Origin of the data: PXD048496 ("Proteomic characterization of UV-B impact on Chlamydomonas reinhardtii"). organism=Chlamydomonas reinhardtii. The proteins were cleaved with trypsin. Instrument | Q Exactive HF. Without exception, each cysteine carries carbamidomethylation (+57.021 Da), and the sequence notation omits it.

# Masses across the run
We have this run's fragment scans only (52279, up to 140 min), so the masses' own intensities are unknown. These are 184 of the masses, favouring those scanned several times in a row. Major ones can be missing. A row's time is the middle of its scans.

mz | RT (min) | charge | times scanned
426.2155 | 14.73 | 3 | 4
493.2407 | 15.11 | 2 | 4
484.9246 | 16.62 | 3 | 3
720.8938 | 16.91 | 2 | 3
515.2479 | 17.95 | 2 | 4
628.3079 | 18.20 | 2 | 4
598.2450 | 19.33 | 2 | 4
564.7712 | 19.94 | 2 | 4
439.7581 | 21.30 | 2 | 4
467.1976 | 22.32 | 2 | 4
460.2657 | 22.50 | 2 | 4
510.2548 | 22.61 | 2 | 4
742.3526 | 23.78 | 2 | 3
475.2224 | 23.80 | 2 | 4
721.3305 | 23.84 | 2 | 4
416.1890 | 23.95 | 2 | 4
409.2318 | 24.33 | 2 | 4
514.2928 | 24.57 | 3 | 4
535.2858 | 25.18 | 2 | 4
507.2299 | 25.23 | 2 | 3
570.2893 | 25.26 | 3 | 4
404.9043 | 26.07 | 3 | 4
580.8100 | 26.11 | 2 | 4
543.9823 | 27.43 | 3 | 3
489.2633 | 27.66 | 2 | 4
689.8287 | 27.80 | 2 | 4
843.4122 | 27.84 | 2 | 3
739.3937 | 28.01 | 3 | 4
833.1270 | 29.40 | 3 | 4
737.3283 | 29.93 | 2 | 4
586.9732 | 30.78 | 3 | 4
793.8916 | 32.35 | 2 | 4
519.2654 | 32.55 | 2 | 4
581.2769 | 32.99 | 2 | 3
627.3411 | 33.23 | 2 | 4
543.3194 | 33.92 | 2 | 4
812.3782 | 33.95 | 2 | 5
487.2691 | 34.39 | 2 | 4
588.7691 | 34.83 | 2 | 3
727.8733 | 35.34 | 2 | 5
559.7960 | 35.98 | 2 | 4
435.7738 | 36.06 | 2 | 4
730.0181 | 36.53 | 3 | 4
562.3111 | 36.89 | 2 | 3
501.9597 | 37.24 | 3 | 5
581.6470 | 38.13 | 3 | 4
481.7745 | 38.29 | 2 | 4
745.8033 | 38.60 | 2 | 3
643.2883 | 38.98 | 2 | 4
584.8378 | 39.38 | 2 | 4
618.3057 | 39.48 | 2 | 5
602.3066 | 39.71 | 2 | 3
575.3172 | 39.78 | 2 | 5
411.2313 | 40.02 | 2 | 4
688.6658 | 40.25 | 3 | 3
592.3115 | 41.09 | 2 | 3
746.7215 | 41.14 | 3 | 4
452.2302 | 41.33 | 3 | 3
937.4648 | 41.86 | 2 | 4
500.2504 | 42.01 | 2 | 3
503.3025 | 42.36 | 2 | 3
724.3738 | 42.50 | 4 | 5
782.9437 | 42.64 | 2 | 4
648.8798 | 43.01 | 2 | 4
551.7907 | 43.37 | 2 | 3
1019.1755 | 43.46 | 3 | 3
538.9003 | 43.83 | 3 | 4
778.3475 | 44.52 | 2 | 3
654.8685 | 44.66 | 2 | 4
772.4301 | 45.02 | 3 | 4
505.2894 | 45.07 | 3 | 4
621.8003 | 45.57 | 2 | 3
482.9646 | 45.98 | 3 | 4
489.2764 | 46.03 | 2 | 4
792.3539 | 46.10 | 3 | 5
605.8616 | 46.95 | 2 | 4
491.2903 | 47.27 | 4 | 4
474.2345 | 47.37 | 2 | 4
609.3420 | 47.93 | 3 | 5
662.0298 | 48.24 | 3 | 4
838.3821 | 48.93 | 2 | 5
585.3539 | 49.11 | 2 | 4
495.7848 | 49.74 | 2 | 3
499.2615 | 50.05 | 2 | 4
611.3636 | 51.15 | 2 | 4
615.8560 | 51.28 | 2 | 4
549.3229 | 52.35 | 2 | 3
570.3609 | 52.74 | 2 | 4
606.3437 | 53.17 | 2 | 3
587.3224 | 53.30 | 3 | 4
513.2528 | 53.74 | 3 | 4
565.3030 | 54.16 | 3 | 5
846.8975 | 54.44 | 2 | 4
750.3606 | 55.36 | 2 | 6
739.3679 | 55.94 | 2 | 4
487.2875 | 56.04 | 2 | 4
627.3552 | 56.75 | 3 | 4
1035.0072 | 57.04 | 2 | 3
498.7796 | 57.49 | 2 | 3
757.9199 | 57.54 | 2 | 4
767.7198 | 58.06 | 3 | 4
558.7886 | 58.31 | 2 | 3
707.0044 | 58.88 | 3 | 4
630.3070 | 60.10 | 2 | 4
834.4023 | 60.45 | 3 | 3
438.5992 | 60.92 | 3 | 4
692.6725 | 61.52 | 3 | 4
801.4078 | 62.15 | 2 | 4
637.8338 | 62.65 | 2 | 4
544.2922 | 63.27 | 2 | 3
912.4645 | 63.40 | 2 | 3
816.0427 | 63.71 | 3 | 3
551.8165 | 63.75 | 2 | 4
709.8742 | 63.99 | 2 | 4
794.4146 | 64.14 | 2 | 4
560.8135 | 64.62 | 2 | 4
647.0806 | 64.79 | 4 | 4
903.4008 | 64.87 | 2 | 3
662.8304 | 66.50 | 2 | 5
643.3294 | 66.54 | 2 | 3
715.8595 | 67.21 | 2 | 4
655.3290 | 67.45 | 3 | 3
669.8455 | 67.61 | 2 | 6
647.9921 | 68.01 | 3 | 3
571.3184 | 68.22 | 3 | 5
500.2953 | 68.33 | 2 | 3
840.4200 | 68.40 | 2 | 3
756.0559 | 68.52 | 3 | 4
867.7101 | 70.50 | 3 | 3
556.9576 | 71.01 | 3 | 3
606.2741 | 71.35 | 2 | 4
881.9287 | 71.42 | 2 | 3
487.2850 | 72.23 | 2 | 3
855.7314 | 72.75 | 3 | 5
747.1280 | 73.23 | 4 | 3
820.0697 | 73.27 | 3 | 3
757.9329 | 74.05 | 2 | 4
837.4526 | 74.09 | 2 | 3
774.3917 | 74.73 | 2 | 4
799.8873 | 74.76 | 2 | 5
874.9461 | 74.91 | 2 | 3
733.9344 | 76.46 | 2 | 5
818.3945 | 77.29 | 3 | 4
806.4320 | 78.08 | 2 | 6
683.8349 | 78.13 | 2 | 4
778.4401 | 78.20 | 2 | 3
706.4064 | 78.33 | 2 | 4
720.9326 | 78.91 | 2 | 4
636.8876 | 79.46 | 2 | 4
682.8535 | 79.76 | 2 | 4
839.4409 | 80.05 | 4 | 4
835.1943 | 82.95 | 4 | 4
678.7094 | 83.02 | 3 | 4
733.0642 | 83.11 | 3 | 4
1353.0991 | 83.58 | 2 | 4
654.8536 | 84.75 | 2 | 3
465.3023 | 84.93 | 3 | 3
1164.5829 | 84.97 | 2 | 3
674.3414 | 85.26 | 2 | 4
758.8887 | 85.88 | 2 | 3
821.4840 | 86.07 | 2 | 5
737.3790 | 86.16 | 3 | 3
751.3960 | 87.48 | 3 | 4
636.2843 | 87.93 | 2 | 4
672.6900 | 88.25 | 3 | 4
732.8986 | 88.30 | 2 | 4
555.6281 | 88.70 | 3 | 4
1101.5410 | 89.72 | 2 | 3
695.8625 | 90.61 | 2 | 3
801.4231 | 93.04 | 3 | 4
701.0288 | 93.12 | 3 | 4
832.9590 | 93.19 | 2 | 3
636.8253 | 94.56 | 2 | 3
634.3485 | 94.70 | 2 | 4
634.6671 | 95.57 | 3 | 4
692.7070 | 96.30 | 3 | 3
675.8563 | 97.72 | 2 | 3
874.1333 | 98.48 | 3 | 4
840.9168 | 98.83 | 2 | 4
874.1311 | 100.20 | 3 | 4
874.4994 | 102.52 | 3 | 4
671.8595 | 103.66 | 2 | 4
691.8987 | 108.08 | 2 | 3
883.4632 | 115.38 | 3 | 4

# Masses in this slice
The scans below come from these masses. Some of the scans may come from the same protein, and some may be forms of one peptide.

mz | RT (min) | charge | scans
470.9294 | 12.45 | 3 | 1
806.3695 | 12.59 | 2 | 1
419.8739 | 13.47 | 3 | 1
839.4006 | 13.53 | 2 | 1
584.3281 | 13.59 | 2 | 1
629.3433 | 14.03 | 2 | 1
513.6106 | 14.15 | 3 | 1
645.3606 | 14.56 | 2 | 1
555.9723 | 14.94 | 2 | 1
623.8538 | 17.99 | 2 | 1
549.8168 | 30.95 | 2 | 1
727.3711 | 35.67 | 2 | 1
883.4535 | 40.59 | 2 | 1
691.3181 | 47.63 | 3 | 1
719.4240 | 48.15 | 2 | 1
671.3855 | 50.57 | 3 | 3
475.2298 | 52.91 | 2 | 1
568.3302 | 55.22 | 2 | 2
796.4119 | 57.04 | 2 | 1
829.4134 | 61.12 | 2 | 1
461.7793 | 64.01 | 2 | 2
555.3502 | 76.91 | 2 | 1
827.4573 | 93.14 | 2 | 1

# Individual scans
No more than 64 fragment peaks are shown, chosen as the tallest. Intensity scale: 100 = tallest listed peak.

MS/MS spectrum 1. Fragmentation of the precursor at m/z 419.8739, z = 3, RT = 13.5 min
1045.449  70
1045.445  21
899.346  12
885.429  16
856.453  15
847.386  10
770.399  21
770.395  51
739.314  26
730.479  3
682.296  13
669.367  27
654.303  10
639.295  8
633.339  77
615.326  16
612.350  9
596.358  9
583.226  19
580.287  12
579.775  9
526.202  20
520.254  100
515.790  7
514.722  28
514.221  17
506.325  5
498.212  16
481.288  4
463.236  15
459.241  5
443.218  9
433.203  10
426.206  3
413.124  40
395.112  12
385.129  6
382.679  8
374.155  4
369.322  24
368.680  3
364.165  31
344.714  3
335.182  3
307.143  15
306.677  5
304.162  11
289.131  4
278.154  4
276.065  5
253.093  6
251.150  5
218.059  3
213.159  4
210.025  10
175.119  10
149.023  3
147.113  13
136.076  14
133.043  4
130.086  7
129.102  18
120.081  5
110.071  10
Matches:
  VICDHLGVGCK [very strong, 99%]
Protein: UDP-arabinopyranose mutase (EZY11, A2PZC2)
Peak assignments: 110.071 [Imm-H], 129.102 [y1-H2O], 130.086 [y1-NH3], 133.043 [Imm-C(cam)], 147.113 [y1], 213.159 [b2], 218.059 [internal GC], 251.150 [internal HL], 253.093 [internal DH], 276.065 [internal CD], 289.131 [y2-H2O], 307.143 [y2], 364.165 [y3], 413.124 [internal CDH], 443.218 [y8^2], 463.236 [y4], 514.221 [y9-H2O^2], 514.722 [y9-NH3^2], 520.254 [y5], 579.775 [y10^2], 633.339 [y6], 770.399 [y7], 885.429 [y8], 1045.449 [y9]

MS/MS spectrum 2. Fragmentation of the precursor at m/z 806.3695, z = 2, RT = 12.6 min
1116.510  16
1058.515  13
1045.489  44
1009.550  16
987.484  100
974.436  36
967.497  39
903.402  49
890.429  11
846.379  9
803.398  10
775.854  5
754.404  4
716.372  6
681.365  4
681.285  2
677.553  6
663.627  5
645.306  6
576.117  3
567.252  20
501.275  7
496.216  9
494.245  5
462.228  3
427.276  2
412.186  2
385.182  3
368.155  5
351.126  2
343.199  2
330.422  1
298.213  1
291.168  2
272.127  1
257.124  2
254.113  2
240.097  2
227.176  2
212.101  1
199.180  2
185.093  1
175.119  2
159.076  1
Matches:
  [Gln->pyro-Glu]-QQQQAAAGGGSGPCGVR [very strong, 99%]
Protein: NADPH:adrenodoxin oxidoreductase, mitochondrial (CHLRE_13g562550v5, A0A2K3CZ17)
Peak assignments: 175.119 [y1], 212.101 [a2], 240.097 [b2], 257.124 [internal QQ], 351.126 [b3-NH3], 368.155 [b3], 385.182 [internal QQQ], 496.216 [b4], 567.252 [b5], 645.306 [y6], 846.379 [y9], 903.402 [y10], 974.436 [y11], 1045.489 [y12], 1116.510 [y13]

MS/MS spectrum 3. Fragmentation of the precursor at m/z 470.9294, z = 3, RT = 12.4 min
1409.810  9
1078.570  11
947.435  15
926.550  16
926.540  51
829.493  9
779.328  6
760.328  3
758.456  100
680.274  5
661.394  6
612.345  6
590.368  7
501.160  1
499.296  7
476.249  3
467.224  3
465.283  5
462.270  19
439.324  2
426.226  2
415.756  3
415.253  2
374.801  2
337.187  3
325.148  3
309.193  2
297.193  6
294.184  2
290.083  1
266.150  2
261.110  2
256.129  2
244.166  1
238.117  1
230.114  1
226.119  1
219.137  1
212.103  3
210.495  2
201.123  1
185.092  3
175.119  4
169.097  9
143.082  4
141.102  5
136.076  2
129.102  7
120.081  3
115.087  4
Matches:
  AASSPAPAPAKPAFK [very strong, 99%]
Protein: Uncharacterized protein (CHLRE_17g713350v5, A8JDE3)
Peak assignments: 115.087 [a2], 120.081 [Imm-F], 129.102 [y1-H2O], 141.102 [internal PA-CO], 143.082 [b2], 169.097 [internal PA], 185.092 [internal SP], 212.103 [b3-H2O], 230.114 [b3], 256.129 [internal SPA], 266.150 [internal PAP], 294.184 [y2], 297.193 [internal PAK], 337.187 [internal PAPA], 415.253 [y8^2], 462.270 [y4], 465.283 [internal PAPAK], 467.224 [b6-H2O], 499.296 [y10^2], 590.368 [y5], 661.394 [y6], 758.456 [y7], 829.493 [y8], 926.550 [y9]

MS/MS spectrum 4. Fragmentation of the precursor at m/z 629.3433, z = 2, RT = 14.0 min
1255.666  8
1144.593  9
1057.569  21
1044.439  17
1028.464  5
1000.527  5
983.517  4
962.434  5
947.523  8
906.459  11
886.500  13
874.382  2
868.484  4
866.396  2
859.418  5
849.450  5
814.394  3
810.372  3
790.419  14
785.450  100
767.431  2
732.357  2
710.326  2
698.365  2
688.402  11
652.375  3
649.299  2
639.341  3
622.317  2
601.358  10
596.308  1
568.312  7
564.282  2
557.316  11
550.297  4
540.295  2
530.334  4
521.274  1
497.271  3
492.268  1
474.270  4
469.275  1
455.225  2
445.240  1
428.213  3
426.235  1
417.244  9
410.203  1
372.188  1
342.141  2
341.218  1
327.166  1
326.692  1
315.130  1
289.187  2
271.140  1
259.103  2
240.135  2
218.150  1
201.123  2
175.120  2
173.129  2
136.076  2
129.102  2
Matches:
  LSGNTPSALGAAAK [very strong, 99%]
Protein: Uncharacterized protein (CHLRE_11g467400v5, A0A2K3D818)
Peak assignments: 129.102 [y1-H2O], 173.129 [a2], 201.123 [b2], 218.150 [y2], 240.135 [b3-H2O], 259.103 [internal SGN], 271.140 [internal GAAA], 289.187 [y3], 372.188 [b4], 417.244 [y5], 426.235 [internal PSALG], 455.225 [b5-H2O], 492.268 [y11-NH3^2], 497.271 [internal PSALGA], 530.334 [y6], 564.282 [y13-NH3^2], 601.358 [y7], 688.402 [y8], 767.431 [y9-H2O], 785.450 [y9], 868.484 [y10-H2O], 886.500 [y10], 983.517 [y11-NH3], 1057.569 [y12], 1144.593 [y13]

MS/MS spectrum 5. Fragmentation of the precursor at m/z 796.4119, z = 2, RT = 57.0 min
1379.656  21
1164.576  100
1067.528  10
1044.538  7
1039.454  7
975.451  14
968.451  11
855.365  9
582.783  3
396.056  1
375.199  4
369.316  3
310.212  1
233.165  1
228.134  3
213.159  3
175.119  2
Matches:
  VLSQPVLCEYLDR [very strong, 99%]
Protein: Metaxin (CHLRE_03g177900v5, A0A2K3DXJ3)
Peak assignments: 175.119 [y1], 213.159 [b2], 310.212 [internal PVL], 582.783 [y9^2], 855.365 [y6], 968.451 [y7], 1067.528 [y8], 1164.576 [y9], 1379.656 [y11]

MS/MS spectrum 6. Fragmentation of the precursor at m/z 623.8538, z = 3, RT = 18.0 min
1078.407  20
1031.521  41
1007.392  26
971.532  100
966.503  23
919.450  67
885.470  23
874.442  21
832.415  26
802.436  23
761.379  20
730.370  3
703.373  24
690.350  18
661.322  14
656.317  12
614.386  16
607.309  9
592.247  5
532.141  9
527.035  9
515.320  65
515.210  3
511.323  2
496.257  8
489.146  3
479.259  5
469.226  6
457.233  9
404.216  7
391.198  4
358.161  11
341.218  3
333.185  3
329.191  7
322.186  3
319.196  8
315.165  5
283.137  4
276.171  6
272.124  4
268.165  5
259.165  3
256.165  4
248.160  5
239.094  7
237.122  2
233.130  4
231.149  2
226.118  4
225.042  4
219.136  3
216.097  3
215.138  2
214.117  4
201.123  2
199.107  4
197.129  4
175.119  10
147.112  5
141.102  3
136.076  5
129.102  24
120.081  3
Matches: unknown

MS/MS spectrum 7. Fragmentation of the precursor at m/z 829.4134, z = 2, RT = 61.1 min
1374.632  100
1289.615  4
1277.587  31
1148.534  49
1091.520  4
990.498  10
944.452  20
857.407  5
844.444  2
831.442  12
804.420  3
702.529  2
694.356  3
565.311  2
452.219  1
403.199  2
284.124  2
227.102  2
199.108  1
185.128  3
Matches:
  IAVPEGFSYELYNR [very strong, 99%]
Protein: UDP-arabinopyranose mutase (EZY11, A2PZC2)
Peak assignments: 185.128 [b2], 199.108 [internal PE-CO], 227.102 [internal PE], 284.124 [internal PEG], 452.219 [y3], 565.311 [y4], 694.356 [y5], 857.407 [y6], 944.452 [y7], 1091.520 [y8], 1148.534 [y9], 1277.587 [y10], 1374.632 [y11]

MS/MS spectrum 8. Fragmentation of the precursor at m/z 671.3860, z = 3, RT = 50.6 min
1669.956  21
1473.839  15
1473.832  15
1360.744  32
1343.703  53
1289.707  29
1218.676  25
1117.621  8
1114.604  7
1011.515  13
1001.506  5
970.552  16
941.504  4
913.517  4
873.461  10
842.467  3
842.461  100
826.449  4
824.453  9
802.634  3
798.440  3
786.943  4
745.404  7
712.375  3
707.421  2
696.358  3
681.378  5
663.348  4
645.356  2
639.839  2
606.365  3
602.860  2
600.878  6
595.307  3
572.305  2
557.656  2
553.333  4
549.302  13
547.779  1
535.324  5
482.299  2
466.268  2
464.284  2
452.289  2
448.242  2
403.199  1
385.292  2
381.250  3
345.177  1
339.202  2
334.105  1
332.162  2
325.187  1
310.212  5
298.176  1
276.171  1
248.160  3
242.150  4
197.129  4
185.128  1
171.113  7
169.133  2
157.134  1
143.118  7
Matches:
  AVATPVLAATFKPPTVAETK [very strong, 99%]
Protein: Uncharacterized protein (CHLRE_13g562850v5, A8HR79)
Peak assignments: 143.118 [a2], 169.133 [internal PV-CO], 171.113 [b2], 197.129 [internal PV], 242.150 [b3], 248.160 [y2], 276.171 [internal FK], 298.176 [internal TPV], 310.212 [internal PVL], 325.187 [b4-H2O], 381.250 [internal PVLA], 448.242 [y4], 452.289 [internal PVLAA], 466.268 [internal PPTVA], 553.333 [internal PVLAAT], 595.307 [internal PPTVAE], 645.356 [y12^2], 745.404 [y7], 786.943 [y15^2], 824.453 [y8-H2O], 842.461 [y8], 970.552 [y9], 1117.621 [y10], 1218.676 [y11], 1289.707 [y12], 1343.703 [y13-NH3], 1360.744 [y13], 1473.832 [y14], 1669.956 [y16]
Likely also present: AIM[Oxidation]ADLYPSFAK, charge 2, m/z 671.84; its peaks: 185.128 [b2], 332.162 [b3], 403.199 [b4], 549.302 [y5], 1011.515 [y9]

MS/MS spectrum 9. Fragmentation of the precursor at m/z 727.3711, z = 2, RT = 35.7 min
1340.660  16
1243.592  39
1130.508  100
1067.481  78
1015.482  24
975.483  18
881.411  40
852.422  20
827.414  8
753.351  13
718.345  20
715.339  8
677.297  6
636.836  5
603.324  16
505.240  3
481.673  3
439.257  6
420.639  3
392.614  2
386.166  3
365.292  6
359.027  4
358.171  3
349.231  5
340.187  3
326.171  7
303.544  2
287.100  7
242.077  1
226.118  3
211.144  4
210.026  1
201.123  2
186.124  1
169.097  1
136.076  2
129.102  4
Matches:
  IPIDYVNTAYER [very strong, 99%]
Protein: Enoyl reductase (ER) domain-containing protein (CHLRE_03g207550v5, A0A2K3DYW6)
Peak assignments: 136.076 [Imm-Y], 211.144 [b2], 326.171 [internal PID], 439.257 [b4], 753.351 [y6], 852.422 [y7], 1015.482 [y8], 1130.508 [y9], 1243.592 [y10], 1340.660 [y11]

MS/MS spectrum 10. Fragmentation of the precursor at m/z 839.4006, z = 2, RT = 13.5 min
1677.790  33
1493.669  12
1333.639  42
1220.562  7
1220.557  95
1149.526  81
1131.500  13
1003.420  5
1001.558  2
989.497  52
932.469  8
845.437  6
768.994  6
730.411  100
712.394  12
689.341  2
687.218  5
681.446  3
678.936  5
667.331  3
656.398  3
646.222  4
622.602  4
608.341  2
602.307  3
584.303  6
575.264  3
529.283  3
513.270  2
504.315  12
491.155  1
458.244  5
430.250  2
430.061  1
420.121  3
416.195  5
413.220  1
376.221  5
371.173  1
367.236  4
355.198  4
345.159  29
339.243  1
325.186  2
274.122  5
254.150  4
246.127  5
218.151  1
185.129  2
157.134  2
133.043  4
Matches:
  ALCLACGSDPEKGTAK [very strong, 99%]
Protein: Uncharacterized protein (CHLRE_17g713350v5, A8JDE3)
Peak assignments: 133.043 [Imm-C(cam)], 157.134 [a2], 185.129 [b2], 218.151 [y2], 246.127 [internal LC-CO], 274.122 [internal LC], 345.159 [b3], 355.198 [internal PEK], 376.221 [y4], 420.121 [internal CGSD], 430.250 [a4], 458.244 [b4], 504.315 [y5], 513.270 [internal PEKGT], 529.283 [b5], 575.264 [y11^2], 584.303 [internal PEKGTA], 667.331 [y13^2], 712.394 [y7-H2O], 730.411 [y7], 845.437 [y8], 932.469 [y9], 989.497 [y10], 1131.500 [y11-H2O], 1149.526 [y11], 1220.557 [y12], 1333.639 [y13], 1493.669 [y14], 1677.790 [prec]

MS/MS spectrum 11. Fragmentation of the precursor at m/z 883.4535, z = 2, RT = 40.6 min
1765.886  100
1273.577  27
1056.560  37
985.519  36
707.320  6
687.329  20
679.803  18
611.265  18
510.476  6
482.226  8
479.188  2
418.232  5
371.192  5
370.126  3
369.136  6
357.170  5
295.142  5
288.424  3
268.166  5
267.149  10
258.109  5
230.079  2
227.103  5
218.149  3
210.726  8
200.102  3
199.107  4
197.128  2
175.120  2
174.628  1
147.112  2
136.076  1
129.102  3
Matches:
  [Gln->pyro-Glu]-QLEQEVAGLKGPDAEAK [very strong, 99%]
Protein: Flagellar radial spoke protein 5 (RSP5, Q27YU7)
Peak assignments: 129.102 [y1-H2O], 147.112 [y1], 197.128 [a2], 218.149 [y2], 371.192 [internal LEQ], 418.232 [y4], 482.226 [b4], 611.265 [b5], 687.329 [y7], 985.519 [y10], 1056.560 [y11], 1765.886 [prec]

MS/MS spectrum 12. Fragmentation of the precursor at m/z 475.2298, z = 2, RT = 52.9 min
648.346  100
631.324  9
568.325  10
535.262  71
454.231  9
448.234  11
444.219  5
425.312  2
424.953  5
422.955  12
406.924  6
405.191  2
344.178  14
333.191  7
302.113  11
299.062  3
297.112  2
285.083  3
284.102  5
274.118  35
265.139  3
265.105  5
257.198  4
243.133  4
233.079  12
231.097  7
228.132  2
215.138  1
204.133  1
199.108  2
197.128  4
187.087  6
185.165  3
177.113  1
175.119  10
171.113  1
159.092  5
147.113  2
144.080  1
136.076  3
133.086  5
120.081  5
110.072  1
Matches:
  DWISSWR [strong, 90%]
Protein: Uncharacterized protein (CHLRE_11g467400v5, A0A2K3D818)
Peak assignments: 159.092 [Imm-W], 175.119 [y1], 274.118 [a2], 284.102 [b2-H2O], 302.113 [b2], 448.234 [y3], 535.262 [y4], 631.324 [y5-NH3], 648.346 [y5]

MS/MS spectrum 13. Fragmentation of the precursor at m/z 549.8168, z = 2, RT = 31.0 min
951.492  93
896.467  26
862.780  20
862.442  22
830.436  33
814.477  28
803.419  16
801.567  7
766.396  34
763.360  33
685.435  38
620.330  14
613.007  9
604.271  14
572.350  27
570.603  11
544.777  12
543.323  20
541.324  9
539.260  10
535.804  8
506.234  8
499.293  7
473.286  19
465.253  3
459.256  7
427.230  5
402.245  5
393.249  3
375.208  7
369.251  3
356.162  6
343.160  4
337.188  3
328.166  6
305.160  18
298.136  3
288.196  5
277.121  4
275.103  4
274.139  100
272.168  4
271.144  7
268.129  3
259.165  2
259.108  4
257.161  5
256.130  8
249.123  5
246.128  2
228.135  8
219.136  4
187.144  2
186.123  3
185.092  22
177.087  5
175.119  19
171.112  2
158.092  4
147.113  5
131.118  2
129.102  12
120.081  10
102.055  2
Matches:
  AAAAELVAAVGR [very strong, 99%]
Protein: cysteine--tRNA ligase (CHLRE_03g169850v5, A0A2K3DWZ7)
Peak assignments: 102.055 [Imm-E], 158.092 [y1-NH3], 175.119 [y1], 186.123 [a3], 402.245 [y4], 473.286 [y5], 572.350 [y6], 685.435 [y7], 814.477 [y8]

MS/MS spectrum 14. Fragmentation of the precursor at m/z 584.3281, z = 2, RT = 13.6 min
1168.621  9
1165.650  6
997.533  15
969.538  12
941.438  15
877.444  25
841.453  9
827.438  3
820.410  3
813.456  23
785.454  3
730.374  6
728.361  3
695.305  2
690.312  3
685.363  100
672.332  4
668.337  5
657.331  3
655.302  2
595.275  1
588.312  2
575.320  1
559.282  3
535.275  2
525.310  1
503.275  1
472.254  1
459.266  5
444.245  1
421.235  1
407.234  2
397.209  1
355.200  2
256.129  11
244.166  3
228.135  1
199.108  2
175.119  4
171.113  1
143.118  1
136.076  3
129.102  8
Matches:
  [Formyl]-AVGVKPEAVNR [strong, 85%]
Protein: Uncharacterized protein (CHLRE_13g562850v5, A8HR79)
Peak assignments: 171.113 [a2], 175.119 [y1], 199.108 [b2], 228.135 [a3], 256.129 [b3], 355.200 [b4], 397.209 [internal PEAV], 407.234 [y7^2], 459.266 [y4], 575.320 [prec-H2O^2], 588.312 [y5], 668.337 [y6-NH3], 685.363 [y6], 813.456 [y7], 969.538 [y9]

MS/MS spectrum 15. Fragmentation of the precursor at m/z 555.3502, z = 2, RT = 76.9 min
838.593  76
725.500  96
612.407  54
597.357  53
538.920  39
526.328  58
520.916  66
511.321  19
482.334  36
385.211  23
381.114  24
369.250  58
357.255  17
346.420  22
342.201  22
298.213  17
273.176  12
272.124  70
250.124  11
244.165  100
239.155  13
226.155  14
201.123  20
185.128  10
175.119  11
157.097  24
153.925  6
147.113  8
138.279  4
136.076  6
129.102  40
Matches:
  GVDIILAALPK [very strong, 99%]
Protein: Starch synthase, chloroplastic/amyloplastic (CHLRE_17g721500v5, A0A2K3CQC6)
Peak assignments: 129.102 [a2], 147.113 [y1], 157.097 [b2], 185.128 [internal LA], 226.155 [y2-H2O], 244.165 [y2], 272.124 [b3], 298.213 [internal ILA], 342.201 [internal DII], 357.255 [y3], 369.250 [internal ILAA], 385.211 [b4], 612.407 [y6], 725.500 [y7], 838.593 [y8]

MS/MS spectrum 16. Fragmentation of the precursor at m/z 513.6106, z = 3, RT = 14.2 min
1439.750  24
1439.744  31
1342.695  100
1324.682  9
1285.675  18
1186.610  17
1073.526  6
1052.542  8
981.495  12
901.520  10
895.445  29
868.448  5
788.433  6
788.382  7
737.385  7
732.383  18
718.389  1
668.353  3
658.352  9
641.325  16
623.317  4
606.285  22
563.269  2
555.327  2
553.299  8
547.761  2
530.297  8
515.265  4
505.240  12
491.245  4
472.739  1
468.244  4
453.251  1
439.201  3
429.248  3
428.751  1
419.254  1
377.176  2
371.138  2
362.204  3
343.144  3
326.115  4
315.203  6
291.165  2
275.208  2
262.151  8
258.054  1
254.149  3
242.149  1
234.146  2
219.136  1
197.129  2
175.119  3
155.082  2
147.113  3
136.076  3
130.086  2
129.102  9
Matches:
  VPGVLERPAEEAGSK [very strong, 99%]
Protein: SPOC domain-containing protein (CHLRE_03g155850v5, A0A2K3DW05)
Peak assignments: 129.102 [y1-H2O], 130.086 [y1-NH3], 147.113 [y1], 155.082 [internal PG], 197.129 [b2], 234.146 [y2], 254.149 [b3], 291.165 [y3], 362.204 [y4], 472.739 [y9^2], 491.245 [y5], 788.382 [y8], 901.520 [b9-H2O], 1073.526 [y10], 1186.610 [y11], 1285.675 [y12], 1324.682 [y13-H2O], 1342.695 [y13], 1439.750 [y14]

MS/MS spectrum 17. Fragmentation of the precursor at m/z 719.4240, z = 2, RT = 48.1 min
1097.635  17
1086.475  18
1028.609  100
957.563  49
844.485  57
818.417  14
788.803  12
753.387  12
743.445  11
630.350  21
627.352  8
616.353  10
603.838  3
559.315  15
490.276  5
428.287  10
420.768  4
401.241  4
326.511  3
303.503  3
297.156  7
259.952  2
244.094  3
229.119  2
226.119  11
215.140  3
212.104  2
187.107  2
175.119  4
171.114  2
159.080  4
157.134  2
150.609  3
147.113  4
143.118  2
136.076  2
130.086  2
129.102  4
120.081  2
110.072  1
Matches:
  AIPQALTLAPVTSR [very strong, 99%]
Protein: RimM N-terminal domain-containing protein (CHLRE_03g191950v5, A0A2K3DYE1)
Peak assignments: 157.134 [a2], 175.119 [y1], 226.119 [internal PQ], 297.156 [internal PQA], 559.315 [y5], 627.352 [y12^2], 630.350 [y6], 743.445 [y7], 844.485 [y8], 957.563 [y9], 1028.609 [y10]

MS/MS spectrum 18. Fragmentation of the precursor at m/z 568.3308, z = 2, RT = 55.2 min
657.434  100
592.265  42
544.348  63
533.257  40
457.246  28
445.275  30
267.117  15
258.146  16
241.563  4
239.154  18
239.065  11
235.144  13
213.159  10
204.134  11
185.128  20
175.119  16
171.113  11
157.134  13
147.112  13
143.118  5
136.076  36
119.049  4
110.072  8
Matches:
  IAYMIVGALGK [very strong, 99%]
Protein: Uncharacterized protein (CHLRE_17g713350v5, A8JDE3)
Peak assignments: 136.076 [Imm-Y], 143.118 [internal LG-CO], 147.112 [y1], 157.134 [a2], 171.113 [internal LG], 185.128 [b2], 204.134 [y2], 213.159 [internal IV], 445.275 [y5], 544.348 [y6], 657.434 [y7]

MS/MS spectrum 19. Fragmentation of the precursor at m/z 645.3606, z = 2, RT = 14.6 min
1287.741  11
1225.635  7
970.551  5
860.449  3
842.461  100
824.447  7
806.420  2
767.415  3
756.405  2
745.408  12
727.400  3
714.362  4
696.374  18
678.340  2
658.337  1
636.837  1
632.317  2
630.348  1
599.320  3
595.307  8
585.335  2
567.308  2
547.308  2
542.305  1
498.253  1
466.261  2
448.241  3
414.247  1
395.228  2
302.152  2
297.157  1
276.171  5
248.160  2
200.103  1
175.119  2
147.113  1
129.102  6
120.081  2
Against scan 8, this peptide measures about 722.43 Da lighter. Shared peaks include that scan's y2, y4, y7 and y9.
Matches:
  ATFKPPTVAETK [very strong, 99%]
Protein: Uncharacterized protein (CHLRE_13g562850v5, A8HR79)
Peak assignments: 120.081 [Imm-F], 129.102 [y1-H2O], 147.113 [y1], 248.160 [y2], 276.171 [internal FK], 302.152 [b3-H2O], 395.228 [internal PPTV], 448.241 [y4], 498.253 [internal PTVAE], 547.308 [y5], 595.307 [internal PPTVAE], 630.348 [y6-H2O], 636.837 [prec-NH3^2], 727.400 [y7-H2O], 745.408 [y7], 824.447 [y8-H2O], 970.551 [y9]

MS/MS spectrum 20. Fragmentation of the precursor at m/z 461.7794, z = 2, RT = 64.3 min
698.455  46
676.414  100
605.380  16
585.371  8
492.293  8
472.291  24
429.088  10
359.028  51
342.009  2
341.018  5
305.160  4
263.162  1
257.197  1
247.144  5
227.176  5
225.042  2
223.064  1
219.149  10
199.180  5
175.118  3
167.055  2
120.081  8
Matches:
  FVAIGLFR [very strong, 99%]
Protein: Uncharacterized protein (CHLRE_13g562850v5, A8HR79)
Peak assignments: 120.081 [Imm-F], 175.118 [y1], 219.149 [a2], 247.144 [b2], 305.160 [y2-NH3], 492.293 [y4], 605.380 [y5], 676.414 [y6]

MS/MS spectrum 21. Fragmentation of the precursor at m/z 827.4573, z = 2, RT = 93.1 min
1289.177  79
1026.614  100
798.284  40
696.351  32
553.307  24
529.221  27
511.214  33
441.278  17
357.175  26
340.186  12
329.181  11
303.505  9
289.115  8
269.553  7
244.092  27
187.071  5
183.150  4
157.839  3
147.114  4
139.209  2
Matches:
  [Formyl]-TGGLGDVTGGLPIELVK [weak, 40%]
Protein: Starch synthase, chloroplastic/amyloplastic (CHLRE_17g721500v5, A0A2K3CQC6), if the peptide is right
Peak assignments: 147.114 [y1], 187.071 [b2], 244.092 [b3], 329.181 [a4], 340.186 [internal PIE], 357.175 [b4], 511.214 [b6-H2O], 529.221 [b6], 1026.614 [y10]

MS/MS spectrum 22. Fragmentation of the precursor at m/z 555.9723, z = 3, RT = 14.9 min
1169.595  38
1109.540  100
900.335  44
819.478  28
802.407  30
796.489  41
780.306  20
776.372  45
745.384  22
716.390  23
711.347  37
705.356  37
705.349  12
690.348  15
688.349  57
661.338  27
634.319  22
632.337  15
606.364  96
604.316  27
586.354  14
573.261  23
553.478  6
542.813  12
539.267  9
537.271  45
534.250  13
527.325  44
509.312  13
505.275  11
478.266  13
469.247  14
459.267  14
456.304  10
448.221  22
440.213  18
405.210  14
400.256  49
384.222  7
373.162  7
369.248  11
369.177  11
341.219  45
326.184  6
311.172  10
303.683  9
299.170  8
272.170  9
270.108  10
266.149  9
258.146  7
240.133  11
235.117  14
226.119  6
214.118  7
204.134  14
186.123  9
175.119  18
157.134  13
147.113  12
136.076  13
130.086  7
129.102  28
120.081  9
Matches:
  AAPAAAEPPAAAAPPAPPK [strong, 90%]
Protein: Uncharacterized protein (CHLRE_11g467400v5, A0A2K3D818)
Peak assignments: 129.102 [y1-H2O], 130.086 [y1-NH3], 147.113 [y1], 240.133 [b3], 303.683 [y6^2], 311.172 [b4], 341.219 [y3], 509.312 [y5], 542.813 [y12^2], 606.364 [y6], 661.338 [b8-H2O], 819.478 [y9]

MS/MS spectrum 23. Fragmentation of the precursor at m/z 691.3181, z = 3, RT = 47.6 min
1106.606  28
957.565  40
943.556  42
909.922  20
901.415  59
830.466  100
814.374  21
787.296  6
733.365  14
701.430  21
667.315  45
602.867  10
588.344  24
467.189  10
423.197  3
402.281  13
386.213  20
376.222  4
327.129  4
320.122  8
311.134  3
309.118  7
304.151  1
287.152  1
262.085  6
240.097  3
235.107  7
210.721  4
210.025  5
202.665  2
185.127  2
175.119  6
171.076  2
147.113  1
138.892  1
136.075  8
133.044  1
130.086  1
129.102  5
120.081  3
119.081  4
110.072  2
Matches:
  TCTNAEECYIELADKVR [very strong, 99%]
Protein: UDP-arabinopyranose mutase (EZY11, A2PZC2)
Peak assignments: 133.044 [Imm-C(cam)], 136.075 [Imm-Y], 175.119 [y1], 185.127 [internal LA], 262.085 [b2], 402.281 [y3], 588.344 [y5], 701.430 [y6], 830.466 [y7], 943.556 [y8], 1106.606 [y9]

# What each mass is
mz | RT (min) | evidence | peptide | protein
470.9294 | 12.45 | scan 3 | AASSPAPAPAKPAFK | Uncharacterized protein (A8JDE3)
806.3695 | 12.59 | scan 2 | [Gln->pyro-Glu]-QQQQAAAGGGSGPCGVR | NADPH:adrenodoxin oxidoreductase, mitochondrial (A0A2K3CZ17)
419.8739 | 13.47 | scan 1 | VICDHLGVGCK | EZY11
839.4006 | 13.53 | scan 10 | ALCLACGSDPEKGTAK | Uncharacterized protein (A8JDE3)
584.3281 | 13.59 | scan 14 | [Formyl]-AVGVKPEAVNR | Uncharacterized protein (A8HR79)
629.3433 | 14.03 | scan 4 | LSGNTPSALGAAAK | Uncharacterized protein (A0A2K3D818)
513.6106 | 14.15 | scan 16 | VPGVLERPAEEAGSK | SPOC domain-containing protein (A0A2K3DW05)
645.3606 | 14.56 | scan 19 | ATFKPPTVAETK | Uncharacterized protein (A8HR79)
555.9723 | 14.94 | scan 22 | AAPAAAEPPAAAAPPAPPK | Uncharacterized protein (A0A2K3D818)
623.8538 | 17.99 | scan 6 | unknown | -
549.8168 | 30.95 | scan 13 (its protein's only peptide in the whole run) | AAAAELVAAVGR | cysteine--tRNA ligase (A0A2K3DWZ7) (rests on one peptide)
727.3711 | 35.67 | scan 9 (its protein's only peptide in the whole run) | IPIDYVNTAYER | Enoyl reductase (ER) domain-containing protein (A0A2K3DYW6) (rests on one peptide)
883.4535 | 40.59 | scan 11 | [Gln->pyro-Glu]-QLEQEVAGLKGPDAEAK | RSP5
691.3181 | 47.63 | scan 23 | TCTNAEECYIELADKVR | EZY11
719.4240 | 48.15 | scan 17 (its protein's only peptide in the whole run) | AIPQALTLAPVTSR | RimM N-terminal domain-containing protein (A0A2K3DYE1) (rests on one peptide)
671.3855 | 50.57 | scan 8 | AVATPVLAATFKPPTVAETK | Uncharacterized protein (A8HR79)
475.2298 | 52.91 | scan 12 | DWISSWR | Uncharacterized protein (A0A2K3D818)
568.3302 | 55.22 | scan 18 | IAYMIVGALGK | Uncharacterized protein (A8JDE3)
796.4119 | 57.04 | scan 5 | VLSQPVLCEYLDR | Metaxin (A0A2K3DXJ3)
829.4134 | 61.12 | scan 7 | IAVPEGFSYELYNR | EZY11
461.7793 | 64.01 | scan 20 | FVAIGLFR | Uncharacterized protein (A8HR79)
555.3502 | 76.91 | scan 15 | GVDIILAALPK | Starch synthase, chloroplastic/amyloplastic (A0A2K3CQC6)
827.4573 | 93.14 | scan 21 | [Formyl]-TGGLGDVTGGLPIELVK (only a guess) | Starch synthase, chloroplastic/amyloplastic (A0A2K3CQC6), if the peptide is right

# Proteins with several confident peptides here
- Scans 1, 7 and 23: 3 peptides of UDP-arabinopyranose mutase (EZY11, A2PZC2). These scans cover residues 46-59, 242-252 and 295-311 of its 344 residues.
- Scans 3, 10 and 18: 3 peptides of Uncharacterized protein (CHLRE_17g713350v5, A8JDE3). These scans cover residues 70-84, 189-199 and 236-251 of its 553 residues.
- Scans 4, 12 and 22: 3 peptides of Uncharacterized protein (CHLRE_11g467400v5, A0A2K3D818). These scans cover residues 166-184, 310-316 and 381-394 of its 602 residues.
- Scans 8, 14, 19 and 20: 4 peptides of Uncharacterized protein (CHLRE_13g562850v5, A8HR79). These scans cover residues 30-49, 177-184 and 203-213 of its 266 residues.